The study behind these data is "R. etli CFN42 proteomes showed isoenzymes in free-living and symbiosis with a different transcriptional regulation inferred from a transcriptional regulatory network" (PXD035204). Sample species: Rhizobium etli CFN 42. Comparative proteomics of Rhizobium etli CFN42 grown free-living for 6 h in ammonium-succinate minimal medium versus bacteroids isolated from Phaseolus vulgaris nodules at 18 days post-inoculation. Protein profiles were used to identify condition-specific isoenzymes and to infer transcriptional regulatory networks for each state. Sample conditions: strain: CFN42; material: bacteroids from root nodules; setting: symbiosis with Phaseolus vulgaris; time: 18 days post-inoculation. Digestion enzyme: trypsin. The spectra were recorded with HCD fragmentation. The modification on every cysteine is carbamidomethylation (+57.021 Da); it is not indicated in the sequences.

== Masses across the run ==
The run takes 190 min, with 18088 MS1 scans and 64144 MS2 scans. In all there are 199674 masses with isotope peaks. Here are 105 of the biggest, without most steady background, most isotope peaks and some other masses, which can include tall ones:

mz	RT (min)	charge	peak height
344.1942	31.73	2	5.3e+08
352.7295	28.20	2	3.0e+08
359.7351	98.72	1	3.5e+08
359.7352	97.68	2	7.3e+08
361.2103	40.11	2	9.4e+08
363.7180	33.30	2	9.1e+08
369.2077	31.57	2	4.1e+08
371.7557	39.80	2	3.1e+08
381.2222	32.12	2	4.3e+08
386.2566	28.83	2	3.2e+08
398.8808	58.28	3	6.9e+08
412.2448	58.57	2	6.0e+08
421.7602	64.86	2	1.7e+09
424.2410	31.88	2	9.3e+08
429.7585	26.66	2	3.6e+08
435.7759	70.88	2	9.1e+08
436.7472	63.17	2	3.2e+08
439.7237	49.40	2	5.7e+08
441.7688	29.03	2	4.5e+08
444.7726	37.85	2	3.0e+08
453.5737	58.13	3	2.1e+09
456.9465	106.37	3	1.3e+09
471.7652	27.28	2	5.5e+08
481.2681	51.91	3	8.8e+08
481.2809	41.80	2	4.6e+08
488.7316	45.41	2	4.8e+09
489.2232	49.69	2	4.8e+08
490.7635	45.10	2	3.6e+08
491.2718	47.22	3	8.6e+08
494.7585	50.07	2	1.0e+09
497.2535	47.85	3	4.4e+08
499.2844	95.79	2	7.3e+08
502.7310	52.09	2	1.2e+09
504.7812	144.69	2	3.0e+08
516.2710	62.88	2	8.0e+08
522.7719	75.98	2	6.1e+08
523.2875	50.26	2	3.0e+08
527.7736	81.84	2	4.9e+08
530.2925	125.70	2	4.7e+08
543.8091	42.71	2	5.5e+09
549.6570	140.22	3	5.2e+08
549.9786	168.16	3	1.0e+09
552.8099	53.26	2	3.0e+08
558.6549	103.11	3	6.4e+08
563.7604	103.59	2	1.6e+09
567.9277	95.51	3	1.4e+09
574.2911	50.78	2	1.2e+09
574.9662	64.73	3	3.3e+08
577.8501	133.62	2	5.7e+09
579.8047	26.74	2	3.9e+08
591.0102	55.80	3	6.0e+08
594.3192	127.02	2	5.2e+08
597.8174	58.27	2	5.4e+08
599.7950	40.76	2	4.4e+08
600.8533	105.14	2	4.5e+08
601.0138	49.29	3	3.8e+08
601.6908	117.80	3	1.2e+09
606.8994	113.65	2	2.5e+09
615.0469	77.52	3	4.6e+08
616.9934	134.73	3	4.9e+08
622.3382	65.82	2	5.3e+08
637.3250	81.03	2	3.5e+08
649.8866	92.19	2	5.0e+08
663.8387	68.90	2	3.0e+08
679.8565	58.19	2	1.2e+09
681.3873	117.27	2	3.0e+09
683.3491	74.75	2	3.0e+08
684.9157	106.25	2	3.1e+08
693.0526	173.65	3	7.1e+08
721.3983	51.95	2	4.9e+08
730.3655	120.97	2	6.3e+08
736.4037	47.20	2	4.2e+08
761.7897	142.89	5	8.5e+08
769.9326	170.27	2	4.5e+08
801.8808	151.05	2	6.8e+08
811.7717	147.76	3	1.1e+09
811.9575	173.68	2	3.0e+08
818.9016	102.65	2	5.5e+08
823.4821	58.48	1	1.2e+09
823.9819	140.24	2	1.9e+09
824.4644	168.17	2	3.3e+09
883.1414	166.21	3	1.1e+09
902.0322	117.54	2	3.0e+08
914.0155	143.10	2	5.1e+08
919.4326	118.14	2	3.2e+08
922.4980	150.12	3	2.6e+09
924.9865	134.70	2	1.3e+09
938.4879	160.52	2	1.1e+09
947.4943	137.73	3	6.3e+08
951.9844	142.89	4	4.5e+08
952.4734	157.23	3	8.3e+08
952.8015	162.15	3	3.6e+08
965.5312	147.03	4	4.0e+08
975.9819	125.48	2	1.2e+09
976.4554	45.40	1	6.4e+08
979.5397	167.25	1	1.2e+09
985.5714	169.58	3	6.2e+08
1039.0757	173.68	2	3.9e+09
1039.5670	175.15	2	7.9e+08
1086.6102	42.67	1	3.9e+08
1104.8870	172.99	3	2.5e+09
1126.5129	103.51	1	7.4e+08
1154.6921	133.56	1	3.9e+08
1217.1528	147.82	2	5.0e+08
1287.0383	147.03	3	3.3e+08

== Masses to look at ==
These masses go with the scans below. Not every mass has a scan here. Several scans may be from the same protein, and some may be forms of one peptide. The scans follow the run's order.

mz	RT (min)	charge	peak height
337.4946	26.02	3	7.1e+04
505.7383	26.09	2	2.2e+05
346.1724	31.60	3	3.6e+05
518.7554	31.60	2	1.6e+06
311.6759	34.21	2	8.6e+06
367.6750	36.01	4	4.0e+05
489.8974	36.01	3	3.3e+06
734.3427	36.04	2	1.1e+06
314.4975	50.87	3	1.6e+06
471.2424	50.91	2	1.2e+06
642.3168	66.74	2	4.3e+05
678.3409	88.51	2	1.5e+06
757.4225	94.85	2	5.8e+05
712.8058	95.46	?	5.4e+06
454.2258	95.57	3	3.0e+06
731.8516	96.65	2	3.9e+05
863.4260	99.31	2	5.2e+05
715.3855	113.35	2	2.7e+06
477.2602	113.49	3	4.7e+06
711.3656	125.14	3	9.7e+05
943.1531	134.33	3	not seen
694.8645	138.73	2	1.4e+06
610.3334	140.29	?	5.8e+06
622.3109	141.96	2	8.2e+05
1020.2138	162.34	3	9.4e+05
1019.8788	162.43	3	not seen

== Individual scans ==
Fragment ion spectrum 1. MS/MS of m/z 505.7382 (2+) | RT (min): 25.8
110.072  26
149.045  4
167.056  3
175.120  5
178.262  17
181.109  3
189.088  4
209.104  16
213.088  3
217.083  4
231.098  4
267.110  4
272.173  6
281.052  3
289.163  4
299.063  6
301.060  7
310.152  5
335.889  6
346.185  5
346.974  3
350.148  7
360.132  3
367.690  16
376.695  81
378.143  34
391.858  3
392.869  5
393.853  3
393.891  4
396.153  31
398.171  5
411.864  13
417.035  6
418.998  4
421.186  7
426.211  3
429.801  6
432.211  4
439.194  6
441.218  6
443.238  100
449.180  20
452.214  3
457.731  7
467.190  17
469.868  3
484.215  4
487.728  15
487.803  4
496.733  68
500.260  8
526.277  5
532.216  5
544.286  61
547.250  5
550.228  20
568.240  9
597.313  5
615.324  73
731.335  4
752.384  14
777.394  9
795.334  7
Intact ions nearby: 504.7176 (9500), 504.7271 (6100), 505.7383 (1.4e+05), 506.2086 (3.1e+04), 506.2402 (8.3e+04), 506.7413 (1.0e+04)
Match: EEHATPGGGR - secure
Source protein: Hypothetical conserved protein (RHE_CH02466, Q2K7E3)
Marked peaks:
| m/z | ion |
|---|---|
| 110.072 | imm. H |
| 175.120 | y1 |
| 181.109 | internal-HA-28 |
| 209.104 | internal-HA |
| 231.098 | a2 |
| 267.110 | internal-EH |
| 289.163 | y3 |
| 310.152 | internal-HAT |
| 346.185 | y4 |
| 367.690 | y8-18(2+) |
| 376.695 | y8(2+) |
| 378.143 | b3-18 |
| 396.153 | b3 |
| 426.211 | y5-17 |
| 432.211 | y9-18(2+) |
| 439.194 | a4 |
| 441.218 | y9(2+) |
| 443.238 | y5 |
| 449.180 | b4-18 |
| 467.190 | b4 |
| 496.733 | parent-18(2+) |
| 526.277 | y6-18 |
| 544.286 | y6 |
| 550.228 | b5-18 |
| 568.240 | b5 |
| 597.313 | y7-18 |
| 615.324 | y7 |
| 752.384 | y8 |

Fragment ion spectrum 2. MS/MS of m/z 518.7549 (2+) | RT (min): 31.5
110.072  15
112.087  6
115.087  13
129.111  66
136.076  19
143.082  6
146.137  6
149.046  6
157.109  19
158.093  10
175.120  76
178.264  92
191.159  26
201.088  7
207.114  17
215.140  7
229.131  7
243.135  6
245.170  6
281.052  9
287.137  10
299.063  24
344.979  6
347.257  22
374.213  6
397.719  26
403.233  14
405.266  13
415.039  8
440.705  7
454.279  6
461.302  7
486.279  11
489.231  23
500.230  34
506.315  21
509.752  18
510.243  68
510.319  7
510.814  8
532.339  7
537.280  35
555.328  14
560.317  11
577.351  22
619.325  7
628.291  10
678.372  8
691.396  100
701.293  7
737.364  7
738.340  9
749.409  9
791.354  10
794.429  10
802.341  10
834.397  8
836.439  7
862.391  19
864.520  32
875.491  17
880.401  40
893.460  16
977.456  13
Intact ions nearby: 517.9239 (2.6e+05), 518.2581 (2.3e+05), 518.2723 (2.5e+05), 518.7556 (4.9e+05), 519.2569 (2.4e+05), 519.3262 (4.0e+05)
Match: RPMDQYAR - secure
Source protein: Hypothetical conserved protein (RHE_CH04079, Q2K2W4)
Marked peaks:
| m/z | ion |
|---|---|
| 112.087 | imm. R-17 |
| 136.076 | imm. Y |
| 157.109 | y1-18 |
| 158.093 | y1-17 |
| 175.120 | y1 |
| 229.131 | y2-17 |
| 440.705 | y7(2+) |
| 500.230 | b4 |
| 509.752 | parent-18(2+) |
| 510.243 | parent-17(2+) |
| 537.280 | y4 |
| 628.291 | b5 |
| 791.354 | b6 |
| 834.397 | a7 |
| 862.391 | b7 |
| 880.401 | y7 |

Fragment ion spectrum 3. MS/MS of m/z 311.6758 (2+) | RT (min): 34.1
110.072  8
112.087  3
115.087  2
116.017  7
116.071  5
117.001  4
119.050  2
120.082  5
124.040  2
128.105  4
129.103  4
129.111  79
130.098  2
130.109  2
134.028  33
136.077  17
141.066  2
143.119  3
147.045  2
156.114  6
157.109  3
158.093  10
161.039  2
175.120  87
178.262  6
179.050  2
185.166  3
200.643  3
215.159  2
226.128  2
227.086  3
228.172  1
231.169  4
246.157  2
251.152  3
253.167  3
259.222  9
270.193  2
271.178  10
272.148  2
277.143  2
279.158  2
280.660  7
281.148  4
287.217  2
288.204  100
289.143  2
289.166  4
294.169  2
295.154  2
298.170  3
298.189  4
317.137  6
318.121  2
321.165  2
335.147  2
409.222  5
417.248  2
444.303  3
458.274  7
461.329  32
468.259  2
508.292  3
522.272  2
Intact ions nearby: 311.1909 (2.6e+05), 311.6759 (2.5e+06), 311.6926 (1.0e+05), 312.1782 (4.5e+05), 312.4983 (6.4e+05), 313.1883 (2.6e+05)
Match: unknown

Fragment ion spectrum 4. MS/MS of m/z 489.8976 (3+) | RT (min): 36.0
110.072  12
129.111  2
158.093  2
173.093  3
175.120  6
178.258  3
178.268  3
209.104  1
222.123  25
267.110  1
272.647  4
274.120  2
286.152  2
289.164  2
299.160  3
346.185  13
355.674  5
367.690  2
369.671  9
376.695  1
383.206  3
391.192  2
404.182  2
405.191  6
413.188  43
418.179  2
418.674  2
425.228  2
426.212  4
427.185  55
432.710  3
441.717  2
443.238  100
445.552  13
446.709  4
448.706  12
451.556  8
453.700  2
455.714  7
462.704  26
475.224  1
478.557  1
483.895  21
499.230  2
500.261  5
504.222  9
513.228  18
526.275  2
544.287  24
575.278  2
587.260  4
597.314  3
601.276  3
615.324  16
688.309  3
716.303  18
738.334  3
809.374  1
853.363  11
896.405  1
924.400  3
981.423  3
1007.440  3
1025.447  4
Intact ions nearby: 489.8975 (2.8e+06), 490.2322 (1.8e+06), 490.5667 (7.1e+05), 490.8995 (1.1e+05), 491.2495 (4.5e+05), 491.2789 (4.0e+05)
Compared with scan 1, this peptide measures about 457.21 Da heavier. Recurring here: that scan's y1, y3, y4, y5, y6, y7 and y8(2+). Moved by the same mass: that scan's b3 to 853.363 (b6 here), b4 to 924.400 (b7 here), b5 to 1025.447 (b8 here).
Match: DWREEHATPGGGR - secure
Source protein: Hypothetical conserved protein (RHE_CH02466, Q2K7E3)
Marked peaks:
| m/z | ion |
|---|---|
| 110.072 | imm. H |
| 158.093 | y1-17 |
| 173.093 | internal-AT |
| 175.120 | y1 |
| 209.104 | internal-HA |
| 222.123 | y5(2+) |
| 267.110 | internal-EH |
| 272.647 | y6(2+) |
| 274.120 | a2 |
| 286.152 | internal-RE |
| 289.164 | y3 |
| 299.160 | y7-18(2+) |
| 346.185 | y4 |
| 367.690 | y8-18(2+) |
| 376.695 | y8(2+) |
| 418.179 | b6-18(2+) |
| 418.674 | b6-17(2+) |
| 426.212 | y5-17 |
| 427.185 | b6(2+) |
| 443.238 | y5 |
| 451.556 | y12(3+) |
| 453.700 | b7-18(2+) |
| 462.704 | b7(2+) |
| 483.895 | parent-18(3+) |
| 504.222 | b8-18(2+) |
| 513.228 | b8(2+) |
| 526.275 | y6-18 |
| 544.287 | y6 |
| 575.278 | y11-17(2+) |
| 587.260 | b4 |
| 597.314 | y7-18 |
| 601.276 | internal-WREE |
| 615.324 | y7 |
| 688.309 | a5 |
| 716.303 | b5 |
| 853.363 | b6 |
| 896.405 | a7 |
| 924.400 | b7 |
| 1007.440 | b8-18 |
| 1025.447 | b8 |

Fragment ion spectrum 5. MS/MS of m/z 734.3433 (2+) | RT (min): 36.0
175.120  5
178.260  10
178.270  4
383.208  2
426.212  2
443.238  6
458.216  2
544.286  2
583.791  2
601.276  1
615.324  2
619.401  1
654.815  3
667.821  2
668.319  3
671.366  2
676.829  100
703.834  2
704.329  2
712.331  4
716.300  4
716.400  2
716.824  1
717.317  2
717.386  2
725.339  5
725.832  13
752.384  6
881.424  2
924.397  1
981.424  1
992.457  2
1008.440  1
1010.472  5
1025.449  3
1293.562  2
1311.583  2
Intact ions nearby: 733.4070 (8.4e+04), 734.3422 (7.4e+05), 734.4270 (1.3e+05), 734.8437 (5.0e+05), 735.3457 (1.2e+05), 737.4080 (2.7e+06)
Same neutral mass as scan 4, in a different charge state and at about the same time. Recurring here: scan 4's b5, b7, b8, y1, y5, y6 and y7.
Match: DWREEHATPGGGR - secure
Source protein: Hypothetical conserved protein (RHE_CH02466, Q2K7E3)
Marked peaks:
| m/z | ion |
|---|---|
| 175.120 | y1 |
| 426.212 | y5-17 |
| 443.238 | y5 |
| 458.216 | b3 |
| 544.286 | y6 |
| 583.791 | y11(2+) |
| 601.276 | internal-WREE |
| 615.324 | y7 |
| 667.821 | y12-18(2+) |
| 668.319 | y12-17(2+) |
| 676.829 | y12(2+) |
| 716.300 | b5 |
| 725.339 | parent-18(2+) |
| 725.832 | parent-17(2+) |
| 752.384 | y8 |
| 881.424 | y9 |
| 924.397 | b7 |
| 992.457 | y10-18 |
| 1010.472 | y10 |
| 1025.449 | b8 |
| 1293.562 | b12 |

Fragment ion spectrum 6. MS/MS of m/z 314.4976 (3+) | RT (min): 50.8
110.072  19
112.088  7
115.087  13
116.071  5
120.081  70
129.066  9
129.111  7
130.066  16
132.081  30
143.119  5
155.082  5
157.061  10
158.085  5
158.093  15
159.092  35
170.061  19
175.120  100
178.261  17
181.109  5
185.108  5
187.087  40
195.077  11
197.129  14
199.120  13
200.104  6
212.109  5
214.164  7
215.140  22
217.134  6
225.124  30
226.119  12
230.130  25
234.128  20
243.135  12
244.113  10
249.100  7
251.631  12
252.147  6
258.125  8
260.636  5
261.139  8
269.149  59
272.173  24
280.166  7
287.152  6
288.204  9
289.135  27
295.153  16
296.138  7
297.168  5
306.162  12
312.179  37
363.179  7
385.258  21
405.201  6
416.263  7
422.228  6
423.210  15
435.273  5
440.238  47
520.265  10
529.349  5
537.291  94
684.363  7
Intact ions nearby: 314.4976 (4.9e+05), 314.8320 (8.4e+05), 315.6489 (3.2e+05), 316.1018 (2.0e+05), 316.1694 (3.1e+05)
Match: AWFPQHR - secure
Source protein: Hydrolase protein (RHE_PE00052, Q2K046)
Marked peaks:
| m/z | ion |
|---|---|
| 110.072 | imm. H |
| 112.088 | imm. R-17 |
| 120.081 | imm. F |
| 158.093 | y1-17 |
| 159.092 | imm. W |
| 175.120 | y1 |
| 212.109 | y3-17(2+) |
| 226.119 | internal-PQ |
| 230.130 | a2 |
| 258.125 | b2 |
| 260.636 | y4-17(2+) |
| 269.149 | y4(2+) |
| 295.153 | y2-17 |
| 312.179 | y2 |
| 363.179 | internal-PQH |
| 422.228 | y3-18 |
| 423.210 | y3-17 |
| 440.238 | y3 |
| 520.265 | y4-17 |
| 537.291 | y4 |
| 684.363 | y5 |

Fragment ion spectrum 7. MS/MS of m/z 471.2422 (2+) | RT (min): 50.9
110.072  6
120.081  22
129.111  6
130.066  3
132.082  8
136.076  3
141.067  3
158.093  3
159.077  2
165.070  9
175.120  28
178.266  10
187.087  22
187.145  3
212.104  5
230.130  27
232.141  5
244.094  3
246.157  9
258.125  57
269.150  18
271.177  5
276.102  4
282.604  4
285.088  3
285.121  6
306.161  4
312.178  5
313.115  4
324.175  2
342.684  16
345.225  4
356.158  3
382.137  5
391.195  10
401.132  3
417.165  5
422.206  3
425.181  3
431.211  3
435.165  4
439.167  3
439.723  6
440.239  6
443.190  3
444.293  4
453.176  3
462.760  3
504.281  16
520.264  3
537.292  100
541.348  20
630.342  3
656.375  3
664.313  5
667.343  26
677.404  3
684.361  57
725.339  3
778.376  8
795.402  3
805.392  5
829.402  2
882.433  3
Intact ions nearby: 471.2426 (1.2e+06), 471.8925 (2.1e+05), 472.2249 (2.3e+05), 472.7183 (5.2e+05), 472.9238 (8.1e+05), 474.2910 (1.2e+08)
The same neutral mass as scan 6, in a different charge state and at about the same time. Shared peaks include scan 6's b2, y1, y2, y3, y4, y4(2+) and y5.
Match: AWFPQHR - secure
Source protein: Hydrolase protein (RHE_PE00052, Q2K046)
Marked peaks:
| m/z | ion |
|---|---|
| 110.072 | imm. H |
| 120.081 | imm. F |
| 158.093 | y1-17 |
| 175.120 | y1 |
| 230.130 | a2 |
| 258.125 | b2 |
| 269.150 | y4(2+) |
| 312.178 | y2 |
| 342.684 | y5(2+) |
| 431.211 | internal-WFP |
| 440.239 | y3 |
| 520.264 | y4-17 |
| 537.292 | y4 |
| 684.361 | y5 |
Probably mixed in: M[Oxidation]QYLTDR, 2+, precursor 471.72. Ions: b2 276.102, y3 391.195, b3 439.167, y4 504.281, y5 667.343, y6 795.402

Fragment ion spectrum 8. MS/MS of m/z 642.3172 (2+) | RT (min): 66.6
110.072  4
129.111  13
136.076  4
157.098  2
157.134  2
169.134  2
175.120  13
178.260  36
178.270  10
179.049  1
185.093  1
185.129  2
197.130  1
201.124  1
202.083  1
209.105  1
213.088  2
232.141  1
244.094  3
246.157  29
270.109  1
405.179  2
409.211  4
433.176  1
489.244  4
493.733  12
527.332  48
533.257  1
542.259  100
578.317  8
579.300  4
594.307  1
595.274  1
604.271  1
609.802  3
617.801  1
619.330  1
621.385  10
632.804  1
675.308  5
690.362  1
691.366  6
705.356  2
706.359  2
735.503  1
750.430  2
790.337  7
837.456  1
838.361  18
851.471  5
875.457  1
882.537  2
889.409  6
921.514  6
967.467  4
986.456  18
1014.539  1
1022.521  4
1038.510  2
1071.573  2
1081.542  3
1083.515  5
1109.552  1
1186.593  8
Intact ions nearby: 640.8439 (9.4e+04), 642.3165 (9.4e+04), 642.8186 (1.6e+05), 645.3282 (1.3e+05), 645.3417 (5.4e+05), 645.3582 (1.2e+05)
Match: LSPPVDADGADAR - secure
Source protein: Probable sugar ABC transporter, ATP-binding protein (RHE_PB00104, Q2K230)
Marked peaks:
| m/z | ion |
|---|---|
| 157.098 | internal-SP-28 |
| 169.134 | internal-PV-28 |
| 175.120 | y1 |
| 185.093 | internal-SP |
| 197.130 | internal-PV |
| 201.124 | b2 |
| 244.094 | internal-ADG |
| 246.157 | y2 |
| 409.211 | internal-PPVD |
| 489.244 | y5 |
| 493.733 | y10(2+) |
| 533.257 | y11-18(2+) |
| 542.259 | y11(2+) |
| 595.274 | internal-PPVDAD |
| 604.271 | y6 |
| 675.308 | y7 |
| 790.337 | y8 |
| 889.409 | y9 |
| 986.456 | y10 |
| 1083.515 | y11 |

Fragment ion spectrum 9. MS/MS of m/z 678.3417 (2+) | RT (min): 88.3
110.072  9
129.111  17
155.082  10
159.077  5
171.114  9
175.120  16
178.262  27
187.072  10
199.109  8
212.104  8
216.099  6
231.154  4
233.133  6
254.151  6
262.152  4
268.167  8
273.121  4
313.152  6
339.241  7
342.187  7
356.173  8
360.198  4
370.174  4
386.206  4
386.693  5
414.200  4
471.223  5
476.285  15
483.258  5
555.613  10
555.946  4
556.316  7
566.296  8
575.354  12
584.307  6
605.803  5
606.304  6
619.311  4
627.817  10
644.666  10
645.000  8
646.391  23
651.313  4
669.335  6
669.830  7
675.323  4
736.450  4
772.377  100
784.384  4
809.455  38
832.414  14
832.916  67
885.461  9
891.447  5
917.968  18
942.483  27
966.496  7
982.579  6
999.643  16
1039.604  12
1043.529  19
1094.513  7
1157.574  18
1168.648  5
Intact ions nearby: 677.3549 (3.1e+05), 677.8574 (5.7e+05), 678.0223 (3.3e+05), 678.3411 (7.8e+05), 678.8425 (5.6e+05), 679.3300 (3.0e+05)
Match: TPNTGLPGWQER - secure
Source protein: Probable potassium transport system protein Kup 2 (kup2, Q2K711)
Marked peaks:
| m/z | ion |
|---|---|
| 171.114 | a2 |
| 175.120 | y1 |
| 199.109 | b2 |
| 268.167 | internal-GLP |
| 273.121 | internal-NTG |
| 313.152 | b3 |
| 370.174 | internal-PNTG |
| 386.206 | a4 |
| 386.693 | y6(2+) |
| 414.200 | b4 |
| 471.223 | b5 |
| 483.258 | internal-PNTGL |
| 566.296 | b6-18 |
| 584.307 | b6 |
| 627.817 | y11(2+) |
| 669.335 | parent-18(2+) |
| 669.830 | parent-17(2+) |
| 675.323 | y5 |
| 772.377 | y6 |
| 885.461 | y7 |
| 942.483 | y8 |
| 1043.529 | y9 |
| 1157.574 | y10 |

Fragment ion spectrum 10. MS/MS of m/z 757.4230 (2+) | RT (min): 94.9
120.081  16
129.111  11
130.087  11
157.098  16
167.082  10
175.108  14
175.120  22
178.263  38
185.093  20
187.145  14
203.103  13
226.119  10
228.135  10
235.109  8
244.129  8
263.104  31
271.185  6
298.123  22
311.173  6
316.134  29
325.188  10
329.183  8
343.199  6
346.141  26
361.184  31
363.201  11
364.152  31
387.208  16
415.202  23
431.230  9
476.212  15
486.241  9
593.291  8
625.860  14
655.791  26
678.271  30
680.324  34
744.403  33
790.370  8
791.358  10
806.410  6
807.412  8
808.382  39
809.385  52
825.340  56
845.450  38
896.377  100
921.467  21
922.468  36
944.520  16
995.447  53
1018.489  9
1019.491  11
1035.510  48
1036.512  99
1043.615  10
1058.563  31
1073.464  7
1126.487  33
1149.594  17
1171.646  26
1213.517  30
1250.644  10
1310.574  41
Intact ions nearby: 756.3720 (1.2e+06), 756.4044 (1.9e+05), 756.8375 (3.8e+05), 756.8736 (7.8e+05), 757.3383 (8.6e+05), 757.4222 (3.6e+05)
Match: AATVLNVTPSAVSQR - probable
Source protein: Probable transcriptional regulator protein, LysR family (RHE_CH02500, Q2K7A9)
Marked peaks:
| m/z | ion |
|---|---|
| 175.120 | y1 |
| 226.119 | b3-18 |
| 244.129 | b3 |
| 325.188 | b4-18 |
| 343.199 | b4 |
| 744.403 | y7 |
| 845.450 | y8 |
| 944.520 | y9 |
| 1058.563 | y10 |
| 1171.646 | y11 |

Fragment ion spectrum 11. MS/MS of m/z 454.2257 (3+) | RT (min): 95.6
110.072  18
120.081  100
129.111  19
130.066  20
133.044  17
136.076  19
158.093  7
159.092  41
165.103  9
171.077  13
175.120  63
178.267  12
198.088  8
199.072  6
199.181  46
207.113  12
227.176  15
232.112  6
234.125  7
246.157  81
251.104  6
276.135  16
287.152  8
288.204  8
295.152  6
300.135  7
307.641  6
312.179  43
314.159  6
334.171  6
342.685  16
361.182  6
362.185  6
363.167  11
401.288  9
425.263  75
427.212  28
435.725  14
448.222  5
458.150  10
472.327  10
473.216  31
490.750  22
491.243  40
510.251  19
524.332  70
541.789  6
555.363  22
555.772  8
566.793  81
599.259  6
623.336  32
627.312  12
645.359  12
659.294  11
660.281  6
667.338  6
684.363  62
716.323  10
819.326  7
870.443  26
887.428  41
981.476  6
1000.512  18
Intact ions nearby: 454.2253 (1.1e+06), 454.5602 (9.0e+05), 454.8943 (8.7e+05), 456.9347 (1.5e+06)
Match: QSFQWCVLHR - secure
Source protein: Hypothetical conserved protein (RHE_CH02466, Q2K7E3)
Marked peaks:
| m/z | ion |
|---|---|
| 110.072 | imm. H |
| 120.081 | imm. F |
| 133.044 | imm. C(cam) |
| 158.093 | y1-17 |
| 159.092 | imm. W |
| 175.120 | y1 |
| 198.088 | b2-18 |
| 199.072 | b2-17 |
| 276.135 | internal-FQ |
| 295.152 | y2-17 |
| 312.179 | y2 |
| 334.171 | y5-17(2+) |
| 342.685 | y5(2+) |
| 363.167 | b3 |
| 425.263 | y3 |
| 427.212 | y6-17(2+) |
| 435.725 | y6(2+) |
| 448.222 | parent-18(3+) |
| 473.216 | b4-18 |
| 491.243 | y7-17(2+) |
| 510.251 | internal-CVLH |
| 524.332 | y4 |
| 659.294 | b5-18 |
| 660.281 | b5-17 |
| 667.338 | y5-17 |
| 684.363 | y5 |
| 819.326 | b6-18 |
| 870.443 | y6 |
| 981.476 | y7-17 |

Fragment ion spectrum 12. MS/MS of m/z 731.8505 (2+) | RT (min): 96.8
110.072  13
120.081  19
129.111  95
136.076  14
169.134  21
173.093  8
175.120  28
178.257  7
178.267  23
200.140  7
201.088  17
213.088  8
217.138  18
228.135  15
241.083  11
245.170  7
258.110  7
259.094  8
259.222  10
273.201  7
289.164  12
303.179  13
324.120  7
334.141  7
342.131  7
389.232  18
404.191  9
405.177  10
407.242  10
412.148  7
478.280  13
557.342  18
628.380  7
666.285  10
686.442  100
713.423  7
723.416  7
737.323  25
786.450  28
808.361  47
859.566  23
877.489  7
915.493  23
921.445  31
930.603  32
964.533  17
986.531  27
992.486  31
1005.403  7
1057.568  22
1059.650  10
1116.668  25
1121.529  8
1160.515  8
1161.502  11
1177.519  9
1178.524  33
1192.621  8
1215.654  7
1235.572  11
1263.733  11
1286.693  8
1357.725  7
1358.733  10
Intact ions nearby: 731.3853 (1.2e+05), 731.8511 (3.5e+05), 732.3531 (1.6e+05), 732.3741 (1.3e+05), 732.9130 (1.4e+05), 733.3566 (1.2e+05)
Match: LNNEAIAAFDDNR - secure
Source protein: HTH-type transcriptional regulator TtuA (RHE_CH00800, Q2KC25)
Marked peaks:
| m/z | ion |
|---|---|
| 120.081 | imm. F |
| 175.120 | y1 |
| 200.140 | a2 |
| 228.135 | b2 |
| 289.164 | y2 |
| 334.141 | internal-AFD |
| 404.191 | y3 |
| 405.177 | internal-AAFD |
| 666.285 | y5 |
| 737.323 | y6 |
| 808.361 | y7 |
| 921.445 | y8 |
| 992.486 | y9 |
| 1121.529 | y10 |
| 1235.572 | y11 |

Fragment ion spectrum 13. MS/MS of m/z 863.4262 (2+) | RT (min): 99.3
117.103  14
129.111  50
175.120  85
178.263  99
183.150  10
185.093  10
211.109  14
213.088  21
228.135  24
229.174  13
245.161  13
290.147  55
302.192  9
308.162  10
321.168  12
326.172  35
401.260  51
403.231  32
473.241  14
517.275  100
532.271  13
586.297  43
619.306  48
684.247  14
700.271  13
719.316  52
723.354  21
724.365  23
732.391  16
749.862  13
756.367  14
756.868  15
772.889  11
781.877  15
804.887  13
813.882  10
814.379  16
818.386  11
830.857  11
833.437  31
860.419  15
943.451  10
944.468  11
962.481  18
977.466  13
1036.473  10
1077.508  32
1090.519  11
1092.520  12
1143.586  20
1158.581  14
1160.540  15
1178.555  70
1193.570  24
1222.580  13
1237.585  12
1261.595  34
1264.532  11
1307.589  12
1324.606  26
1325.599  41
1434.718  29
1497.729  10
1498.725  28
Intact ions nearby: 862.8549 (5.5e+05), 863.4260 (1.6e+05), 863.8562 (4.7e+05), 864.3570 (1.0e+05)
Match: HELAMPIGDAPPSAYR selected as M+1 - outside chance; else RAYAAMISVMDDGIGR - outside chance
Another sequence also explains some of the peaks.
Source protein: Trifolitoxin synthesis protein (tfuA, Q2JZX4), if the peptide is right
Marked peaks, assuming the first:
| m/z | ion |
|---|---|
| 175.120 | y1 |
| 1143.586 | y11 |

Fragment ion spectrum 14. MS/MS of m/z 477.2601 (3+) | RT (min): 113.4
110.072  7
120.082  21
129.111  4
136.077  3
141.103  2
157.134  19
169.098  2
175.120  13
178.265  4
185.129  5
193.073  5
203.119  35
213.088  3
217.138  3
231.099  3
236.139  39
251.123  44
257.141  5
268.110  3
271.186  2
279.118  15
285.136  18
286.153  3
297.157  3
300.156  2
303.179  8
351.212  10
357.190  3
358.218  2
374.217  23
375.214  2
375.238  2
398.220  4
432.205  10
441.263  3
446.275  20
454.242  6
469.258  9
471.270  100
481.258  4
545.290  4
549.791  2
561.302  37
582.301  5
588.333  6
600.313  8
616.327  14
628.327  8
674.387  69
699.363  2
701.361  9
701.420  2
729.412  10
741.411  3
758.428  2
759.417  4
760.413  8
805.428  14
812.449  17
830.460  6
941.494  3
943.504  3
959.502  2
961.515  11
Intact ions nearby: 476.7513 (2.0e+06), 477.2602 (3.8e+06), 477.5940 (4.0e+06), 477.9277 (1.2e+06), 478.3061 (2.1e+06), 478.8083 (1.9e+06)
Match: ALFHFLTEPAQR - secure
Source protein: Hypothetical conserved protein (RHE_CH02466, Q2K7E3)
Marked peaks:
| m/z | ion |
|---|---|
| 110.072 | imm. H |
| 120.082 | imm. F |
| 141.103 | internal-PA-28 |
| 157.134 | a2 |
| 169.098 | internal-PA |
| 175.120 | y1 |
| 185.129 | b2 |
| 213.088 | internal-TE-18 |
| 231.099 | internal-TE |
| 236.139 | y4(2+) |
| 257.141 | internal-FH-28 |
| 285.136 | internal-FH |
| 286.153 | y2-17 |
| 297.157 | internal-PAQ |
| 303.179 | y2 |
| 357.190 | y3-17 |
| 374.217 | y3 |
| 398.220 | internal-LFH |
| 432.205 | internal-FHF |
| 441.263 | a4 |
| 454.242 | y4-17 |
| 469.258 | b4 |
| 471.270 | y4 |
| 481.258 | y8(2+) |
| 545.290 | internal-LFHF |
| 549.791 | y9(2+) |
| 582.301 | y5-18 |
| 588.333 | a5 |
| 600.313 | y5 |
| 616.327 | b5 |
| 628.327 | b11(2+) |
| 701.361 | y6 |
| 701.420 | a6 |
| 729.412 | b6 |
| 812.449 | b7-18 |
| 830.460 | b7 |
| 941.494 | b8-18 |
| 943.504 | y8-18 |
| 959.502 | b8 |
| 961.515 | y8 |
Probably mixed in: FMIDALSR, 2+, precursor 476.75. Ions: b2 279.118, y3 375.238, y4 446.275, y5 561.302, y6 674.387, y7 805.428

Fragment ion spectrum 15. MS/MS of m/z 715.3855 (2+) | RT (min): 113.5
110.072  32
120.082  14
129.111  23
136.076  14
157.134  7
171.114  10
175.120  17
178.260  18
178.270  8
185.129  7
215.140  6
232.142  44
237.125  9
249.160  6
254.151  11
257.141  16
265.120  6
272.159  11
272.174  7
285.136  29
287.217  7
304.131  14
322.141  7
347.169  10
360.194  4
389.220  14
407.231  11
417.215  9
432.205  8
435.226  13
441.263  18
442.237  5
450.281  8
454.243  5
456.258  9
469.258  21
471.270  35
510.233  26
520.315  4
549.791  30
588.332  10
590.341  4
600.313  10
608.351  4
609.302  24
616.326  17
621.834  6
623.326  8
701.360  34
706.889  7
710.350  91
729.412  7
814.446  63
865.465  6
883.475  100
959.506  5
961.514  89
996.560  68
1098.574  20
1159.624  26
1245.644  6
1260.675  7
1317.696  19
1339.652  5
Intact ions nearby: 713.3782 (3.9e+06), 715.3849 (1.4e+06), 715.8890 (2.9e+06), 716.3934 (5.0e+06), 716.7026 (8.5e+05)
Same neutral mass as scan 14, at another charge and at about the same time. Shared peaks include that scan's b6, b8, y1, y4, y5, y6, y8 and y9(2+).
Match: ALFHFLTEPAQR - secure
Source protein: Hypothetical conserved protein (RHE_CH02466, Q2K7E3)
Marked peaks:
| m/z | ion |
|---|---|
| 110.072 | imm. H |
| 120.082 | imm. F |
| 157.134 | a2 |
| 175.120 | y1 |
| 185.129 | b2 |
| 432.205 | internal-FHF |
| 441.263 | a4 |
| 454.243 | y4-17 |
| 469.258 | b4 |
| 471.270 | y4 |
| 549.791 | y9(2+) |
| 588.332 | a5 |
| 600.313 | y5 |
| 616.326 | b5 |
| 623.326 | y10(2+) |
| 701.360 | y6 |
| 729.412 | b6 |
| 814.446 | y7 |
| 959.506 | b8 |
| 961.514 | y8 |
| 1098.574 | y9 |
| 1245.644 | y10 |

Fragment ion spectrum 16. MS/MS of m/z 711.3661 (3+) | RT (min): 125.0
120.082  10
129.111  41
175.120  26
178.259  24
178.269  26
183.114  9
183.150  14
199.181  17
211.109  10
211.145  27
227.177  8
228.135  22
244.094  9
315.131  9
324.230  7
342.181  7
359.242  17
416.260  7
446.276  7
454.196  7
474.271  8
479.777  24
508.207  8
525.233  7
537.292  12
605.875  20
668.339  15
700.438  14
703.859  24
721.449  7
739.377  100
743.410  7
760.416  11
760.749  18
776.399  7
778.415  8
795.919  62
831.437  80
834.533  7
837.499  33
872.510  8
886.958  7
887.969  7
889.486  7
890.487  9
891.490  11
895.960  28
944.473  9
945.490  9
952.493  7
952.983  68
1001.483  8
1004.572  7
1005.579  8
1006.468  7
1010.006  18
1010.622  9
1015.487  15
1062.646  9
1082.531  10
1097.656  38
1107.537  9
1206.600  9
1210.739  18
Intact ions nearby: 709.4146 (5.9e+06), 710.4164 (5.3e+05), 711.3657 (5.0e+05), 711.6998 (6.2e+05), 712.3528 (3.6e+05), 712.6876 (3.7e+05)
Match: LNNEAIAAFDDNRLEGTLR - secure
Source protein: HTH-type transcriptional regulator TtuA (RHE_CH00800, Q2KC25)
Marked peaks:
| m/z | ion |
|---|---|
| 120.082 | imm. F |
| 175.120 | y1 |
| 211.109 | b2-17 |
| 228.135 | b2 |
| 244.094 | internal-NE |
| 315.131 | internal-NEA |
| 342.181 | b3 |
| 446.276 | y4 |
| 454.196 | b4-17 |
| 479.777 | y8(2+) |
| 525.233 | b5-17 |
| 537.292 | y9(2+) |
| 668.339 | y11(2+) |
| 703.859 | y12(2+) |
| 739.377 | y13(2+) |
| 795.919 | y14(2+) |
| 831.437 | y15(2+) |
| 886.958 | y16-18(2+) |
| 895.960 | y16(2+) |
| 952.983 | y17(2+) |
| 1001.483 | y18-17(2+) |
| 1010.006 | y18(2+) |

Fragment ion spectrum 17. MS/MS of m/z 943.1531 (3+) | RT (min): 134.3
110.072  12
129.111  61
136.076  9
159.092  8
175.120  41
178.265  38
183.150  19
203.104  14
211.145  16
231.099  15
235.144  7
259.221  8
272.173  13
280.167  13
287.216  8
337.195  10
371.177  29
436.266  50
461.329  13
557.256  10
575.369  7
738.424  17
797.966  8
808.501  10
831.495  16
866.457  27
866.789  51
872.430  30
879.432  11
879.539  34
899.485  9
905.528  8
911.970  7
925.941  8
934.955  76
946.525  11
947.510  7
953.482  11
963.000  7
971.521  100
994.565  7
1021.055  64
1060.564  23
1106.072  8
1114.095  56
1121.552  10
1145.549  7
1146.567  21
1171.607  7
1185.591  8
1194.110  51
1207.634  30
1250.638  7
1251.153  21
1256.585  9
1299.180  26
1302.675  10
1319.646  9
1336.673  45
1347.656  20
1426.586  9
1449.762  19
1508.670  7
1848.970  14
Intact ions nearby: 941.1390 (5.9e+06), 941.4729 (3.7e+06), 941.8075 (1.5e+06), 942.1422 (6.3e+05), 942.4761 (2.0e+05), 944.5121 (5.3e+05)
Match: TEPLCWVGSANHPIRDDAPVPLAVGR - probable
Source protein: HTH-type transcriptional regulator TtuA (RHE_CH00800, Q2KC25)
Marked peaks:
| m/z | ion |
|---|---|
| 110.072 | imm. H |
| 159.092 | imm. W |
| 175.120 | y1 |
| 203.104 | a2 |
| 231.099 | b2 |
| 371.177 | internal-PLC |
| 557.256 | internal-PLCW |
| 738.424 | y14(2+) |
| 808.501 | y8 |
| 866.457 | y24(3+) |
| 866.789 | y24(3+) 13C |
| 879.539 | y9 |
| 899.485 | y17(2+) |
| 963.000 | y19-17(2+) |
| 971.521 | y19(2+) |
| 994.565 | y10 |
| 1021.055 | y20(2+) |
| 1114.095 | y21(2+) |
| 1185.591 | y22-17(2+) |
| 1194.110 | y22(2+) |
| 1299.180 | y24(2+) |

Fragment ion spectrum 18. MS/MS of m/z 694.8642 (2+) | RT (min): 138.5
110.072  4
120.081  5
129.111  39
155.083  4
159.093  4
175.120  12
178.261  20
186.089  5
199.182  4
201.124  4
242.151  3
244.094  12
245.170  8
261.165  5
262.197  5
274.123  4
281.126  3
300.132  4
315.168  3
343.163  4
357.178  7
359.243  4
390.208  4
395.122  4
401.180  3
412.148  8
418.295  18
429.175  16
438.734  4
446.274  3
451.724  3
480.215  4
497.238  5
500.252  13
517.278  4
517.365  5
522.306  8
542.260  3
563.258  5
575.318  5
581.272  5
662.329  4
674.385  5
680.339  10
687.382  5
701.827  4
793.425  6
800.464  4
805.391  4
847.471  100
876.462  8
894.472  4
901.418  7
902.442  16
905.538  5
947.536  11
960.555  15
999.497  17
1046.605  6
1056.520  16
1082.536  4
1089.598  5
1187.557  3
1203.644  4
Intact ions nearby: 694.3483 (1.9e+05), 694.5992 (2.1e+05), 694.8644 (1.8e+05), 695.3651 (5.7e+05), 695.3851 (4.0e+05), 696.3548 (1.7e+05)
Match: ANNEIPLDSFIR - secure
Source protein: Probable potassium transport system protein Kup 2 (kup2, Q2K711)
Marked peaks:
| m/z | ion |
|---|---|
| 120.081 | imm. F |
| 175.120 | y1 |
| 186.089 | b2 |
| 300.132 | b3 |
| 357.178 | internal-NEI |
| 401.180 | a4 |
| 412.148 | b4-17 |
| 429.175 | b4 |
| 522.306 | y4 |
| 542.260 | b5 |
| 847.471 | y7 |
| 960.555 | y8 |
| 1089.598 | y9 |
| 1203.644 | y10 |
Probably mixed in: HGGEVTVLTMGPPMAEDALR, 3+, precursor 694.35. Ions: y3 359.243, b6 581.272, b7 680.339, b8 793.425, y7 805.391, b9 894.472, y8 902.442, y9 999.497, y10 1056.520, b11 1082.536, y11 1187.557

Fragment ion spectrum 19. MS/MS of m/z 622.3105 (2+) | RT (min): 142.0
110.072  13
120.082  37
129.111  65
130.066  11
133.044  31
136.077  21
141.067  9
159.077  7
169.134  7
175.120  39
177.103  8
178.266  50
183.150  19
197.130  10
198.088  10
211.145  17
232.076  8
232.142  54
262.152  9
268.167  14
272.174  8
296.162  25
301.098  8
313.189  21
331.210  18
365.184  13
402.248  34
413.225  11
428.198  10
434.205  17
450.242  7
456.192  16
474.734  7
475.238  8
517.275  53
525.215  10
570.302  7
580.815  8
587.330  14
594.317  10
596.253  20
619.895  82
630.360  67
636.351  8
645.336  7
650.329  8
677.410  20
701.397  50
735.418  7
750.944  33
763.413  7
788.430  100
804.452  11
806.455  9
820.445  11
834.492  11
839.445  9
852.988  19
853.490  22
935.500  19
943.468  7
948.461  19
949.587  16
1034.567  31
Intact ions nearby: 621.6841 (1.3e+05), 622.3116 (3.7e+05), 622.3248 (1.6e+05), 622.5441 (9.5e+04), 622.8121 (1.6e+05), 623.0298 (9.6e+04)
Match: [Gln->pyro-Glu]-QLACSALDAVGR - secure
Source protein: HTH-type transcriptional regulator TtuA (RHE_CH00800, Q2KC25)
Marked peaks:
| m/z | ion |
|---|---|
| 133.044 | imm. C(cam) |
| 141.067 | internal-SA-18 |
| 159.077 | internal-SA |
| 175.120 | y1 |
| 197.130 | a2 |
| 232.076 | internal-AC |
| 232.142 | y2 |
| 268.167 | a3 |
| 296.162 | b3 |
| 331.210 | y3 |
| 402.248 | y4 |
| 428.198 | a4 |
| 456.192 | b4 |
| 474.734 | y9(2+) |
| 475.238 | y9(2+) 13C |
| 517.275 | y5 |
| 525.215 | b5-18 |
| 596.253 | b6-18 |
| 630.360 | y6 |
| 701.397 | y7 |
| 788.430 | y8 |
| 948.461 | y9 |

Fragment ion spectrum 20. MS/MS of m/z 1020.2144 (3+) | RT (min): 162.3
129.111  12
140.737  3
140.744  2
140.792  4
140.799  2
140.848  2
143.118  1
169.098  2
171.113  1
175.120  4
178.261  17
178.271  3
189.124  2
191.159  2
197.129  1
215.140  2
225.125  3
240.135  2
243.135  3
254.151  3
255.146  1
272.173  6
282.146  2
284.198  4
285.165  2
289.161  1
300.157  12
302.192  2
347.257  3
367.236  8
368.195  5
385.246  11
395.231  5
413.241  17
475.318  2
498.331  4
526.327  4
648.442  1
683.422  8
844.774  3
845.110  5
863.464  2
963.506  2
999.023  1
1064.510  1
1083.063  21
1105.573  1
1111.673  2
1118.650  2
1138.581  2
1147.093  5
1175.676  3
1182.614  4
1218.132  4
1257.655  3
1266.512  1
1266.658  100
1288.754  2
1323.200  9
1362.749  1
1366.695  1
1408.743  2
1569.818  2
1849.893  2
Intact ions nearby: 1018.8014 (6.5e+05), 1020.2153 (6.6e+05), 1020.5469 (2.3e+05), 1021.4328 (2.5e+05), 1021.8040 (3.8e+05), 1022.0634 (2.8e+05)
Match: ELGLIPAAQPAAAERPSAGPSGFADLLGQPR selected as M+1 - secure
Source protein: Trifolitoxin synthesis protein (tfuA, Q2JZX4)
Marked peaks:
| m/z | ion |
|---|---|
| 143.118 | internal-LG-28 |
| 169.098 | internal-PA |
| 171.113 | internal-LG |
| 175.120 | y1 |
| 215.140 | a2 |
| 225.125 | b2-18 |
| 240.135 | internal-PAA |
| 243.135 | b2 |
| 255.146 | y2-17 |
| 272.173 | y2 |
| 282.146 | b3-18 |
| 284.198 | internal-LGL |
| 300.157 | b3 |
| 368.195 | internal-PAAQ |
| 385.246 | a4 |
| 395.231 | b4-18 |
| 413.241 | b4 |
| 498.331 | a5 |
| 526.327 | b5 |
| 683.422 | y6 |
| 863.464 | y17(2+) |
| 963.506 | y19(2+) |
| 999.023 | y20(2+) |
| 1083.063 | y22(2+) |
| 1138.581 | y23-17(2+) |
| 1147.093 | y23(2+) |
| 1182.614 | y24(2+) |
| 1218.132 | y25(2+) |
| 1257.655 | y12 |
| 1266.658 | y26(2+) |
| 1323.200 | y27(2+) |
| 1569.818 | y16 |

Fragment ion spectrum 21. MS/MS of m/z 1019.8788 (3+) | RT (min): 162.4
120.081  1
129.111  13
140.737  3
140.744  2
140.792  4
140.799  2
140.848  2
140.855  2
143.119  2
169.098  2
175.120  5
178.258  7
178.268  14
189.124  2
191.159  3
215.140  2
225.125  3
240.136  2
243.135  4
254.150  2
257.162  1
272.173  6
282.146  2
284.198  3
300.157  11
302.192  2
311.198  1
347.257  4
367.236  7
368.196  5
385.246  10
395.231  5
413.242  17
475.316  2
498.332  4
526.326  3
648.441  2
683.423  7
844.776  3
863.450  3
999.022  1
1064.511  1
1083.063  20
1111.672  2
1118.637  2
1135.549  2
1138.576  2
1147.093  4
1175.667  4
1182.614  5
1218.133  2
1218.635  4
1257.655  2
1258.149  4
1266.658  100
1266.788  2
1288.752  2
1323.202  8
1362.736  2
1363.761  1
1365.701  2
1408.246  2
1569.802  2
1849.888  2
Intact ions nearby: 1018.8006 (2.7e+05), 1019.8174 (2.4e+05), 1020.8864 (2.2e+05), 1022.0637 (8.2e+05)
Match: ELGLIPAAQPAAAERPSAGPSGFADLLGQPR - secure
Source protein: Trifolitoxin synthesis protein (tfuA, Q2JZX4)
Marked peaks:
| m/z | ion |
|---|---|
| 120.081 | imm. F |
| 169.098 | internal-PA |
| 175.120 | y1 |
| 215.140 | a2 |
| 225.125 | b2-18 |
| 240.136 | internal-PAA |
| 243.135 | b2 |
| 272.173 | y2 |
| 282.146 | b3-18 |
| 284.198 | internal-LGL |
| 300.157 | b3 |
| 368.196 | internal-PAAQ |
| 385.246 | a4 |
| 395.231 | b4-18 |
| 413.242 | b4 |
| 498.332 | a5 |
| 526.326 | b5 |
| 683.423 | y6 |
| 999.022 | y20(2+) |
| 1083.063 | y22(2+) |
| 1138.576 | y23-17(2+) |
| 1147.093 | y23(2+) |
| 1182.614 | y24(2+) |
| 1218.133 | y25(2+) |
| 1218.635 | y25(2+) 13C |
| 1257.655 | y12 |
| 1258.149 | y26-17(2+) |
| 1266.658 | y26(2+) |
| 1323.202 | y27(2+) |
| 1408.246 | y29(2+) |
| 1569.802 | y16 |

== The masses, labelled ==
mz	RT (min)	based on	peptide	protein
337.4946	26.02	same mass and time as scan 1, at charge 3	EEHATPGGGR	Hypothetical conserved protein (Q2K7E3)
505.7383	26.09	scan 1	EEHATPGGGR	Hypothetical conserved protein (Q2K7E3)
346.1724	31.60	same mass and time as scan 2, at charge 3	RPMDQYAR	Hypothetical conserved protein (Q2K2W4)
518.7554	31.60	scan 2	RPMDQYAR	Hypothetical conserved protein (Q2K2W4)
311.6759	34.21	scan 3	unknown	-
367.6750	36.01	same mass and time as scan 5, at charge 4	DWREEHATPGGGR	Hypothetical conserved protein (Q2K7E3)
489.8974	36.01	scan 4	DWREEHATPGGGR	Hypothetical conserved protein (Q2K7E3)
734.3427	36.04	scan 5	DWREEHATPGGGR	Hypothetical conserved protein (Q2K7E3)
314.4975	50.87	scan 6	AWFPQHR	Hydrolase protein (Q2K046)
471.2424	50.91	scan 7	AWFPQHR	Hydrolase protein (Q2K046)
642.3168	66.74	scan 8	LSPPVDADGADAR	Probable sugar ABC transporter, ATP-binding protein (Q2K230)
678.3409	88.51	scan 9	TPNTGLPGWQER	kup2
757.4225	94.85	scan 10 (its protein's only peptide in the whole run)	AATVLNVTPSAVSQR	Probable transcriptional regulator protein, LysR family (Q2K7A9) (rests on one peptide)
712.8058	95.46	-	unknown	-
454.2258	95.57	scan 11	QSFQWCVLHR	Hypothetical conserved protein (Q2K7E3)
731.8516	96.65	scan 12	LNNEAIAAFDDNR	HTH-type transcriptional regulator TtuA (Q2KC25)
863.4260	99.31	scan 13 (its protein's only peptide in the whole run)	HELAMPIGDAPPSAYR selected as M+1 (only a guess)	tfuA, if the peptide is right (rests on one peptide)
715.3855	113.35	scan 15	ALFHFLTEPAQR	Hypothetical conserved protein (Q2K7E3)
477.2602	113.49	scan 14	ALFHFLTEPAQR	Hypothetical conserved protein (Q2K7E3)
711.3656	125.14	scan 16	LNNEAIAAFDDNRLEGTLR	HTH-type transcriptional regulator TtuA (Q2KC25)
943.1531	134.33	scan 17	TEPLCWVGSANHPIRDDAPVPLAVGR	HTH-type transcriptional regulator TtuA (Q2KC25)
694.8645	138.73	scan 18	ANNEIPLDSFIR	kup2
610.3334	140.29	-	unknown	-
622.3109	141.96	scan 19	[Gln->pyro-Glu]-QLACSALDAVGR	HTH-type transcriptional regulator TtuA (Q2KC25)
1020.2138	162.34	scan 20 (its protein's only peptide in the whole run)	ELGLIPAAQPAAAERPSAGPSGFADLLGQPR selected as M+1	tfuA (rests on one peptide)
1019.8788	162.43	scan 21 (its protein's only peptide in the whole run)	ELGLIPAAQPAAAERPSAGPSGFADLLGQPR	tfuA (rests on one peptide)

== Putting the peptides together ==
- Scans 1, 4, 5, 11, 14 and 15: 4 peptides of Hypothetical conserved protein (RHE_CH02466, Q2K7E3). These scans cover residues 115-126 and 182-204 of its 205 residues.
- Scans 9 and 18: 2 peptides of Probable potassium transport system protein Kup 2 (kup2, Q2K711). These scans cover residues 460-471 and 590-601 of its 633 residues.
- Scans 12, 16, 17 and 19: 4 peptides of HTH-type transcriptional regulator TtuA (RHE_CH00800, Q2KC25). These scans cover residues 78-96, 162-187 and 194-205 of its 318 residues.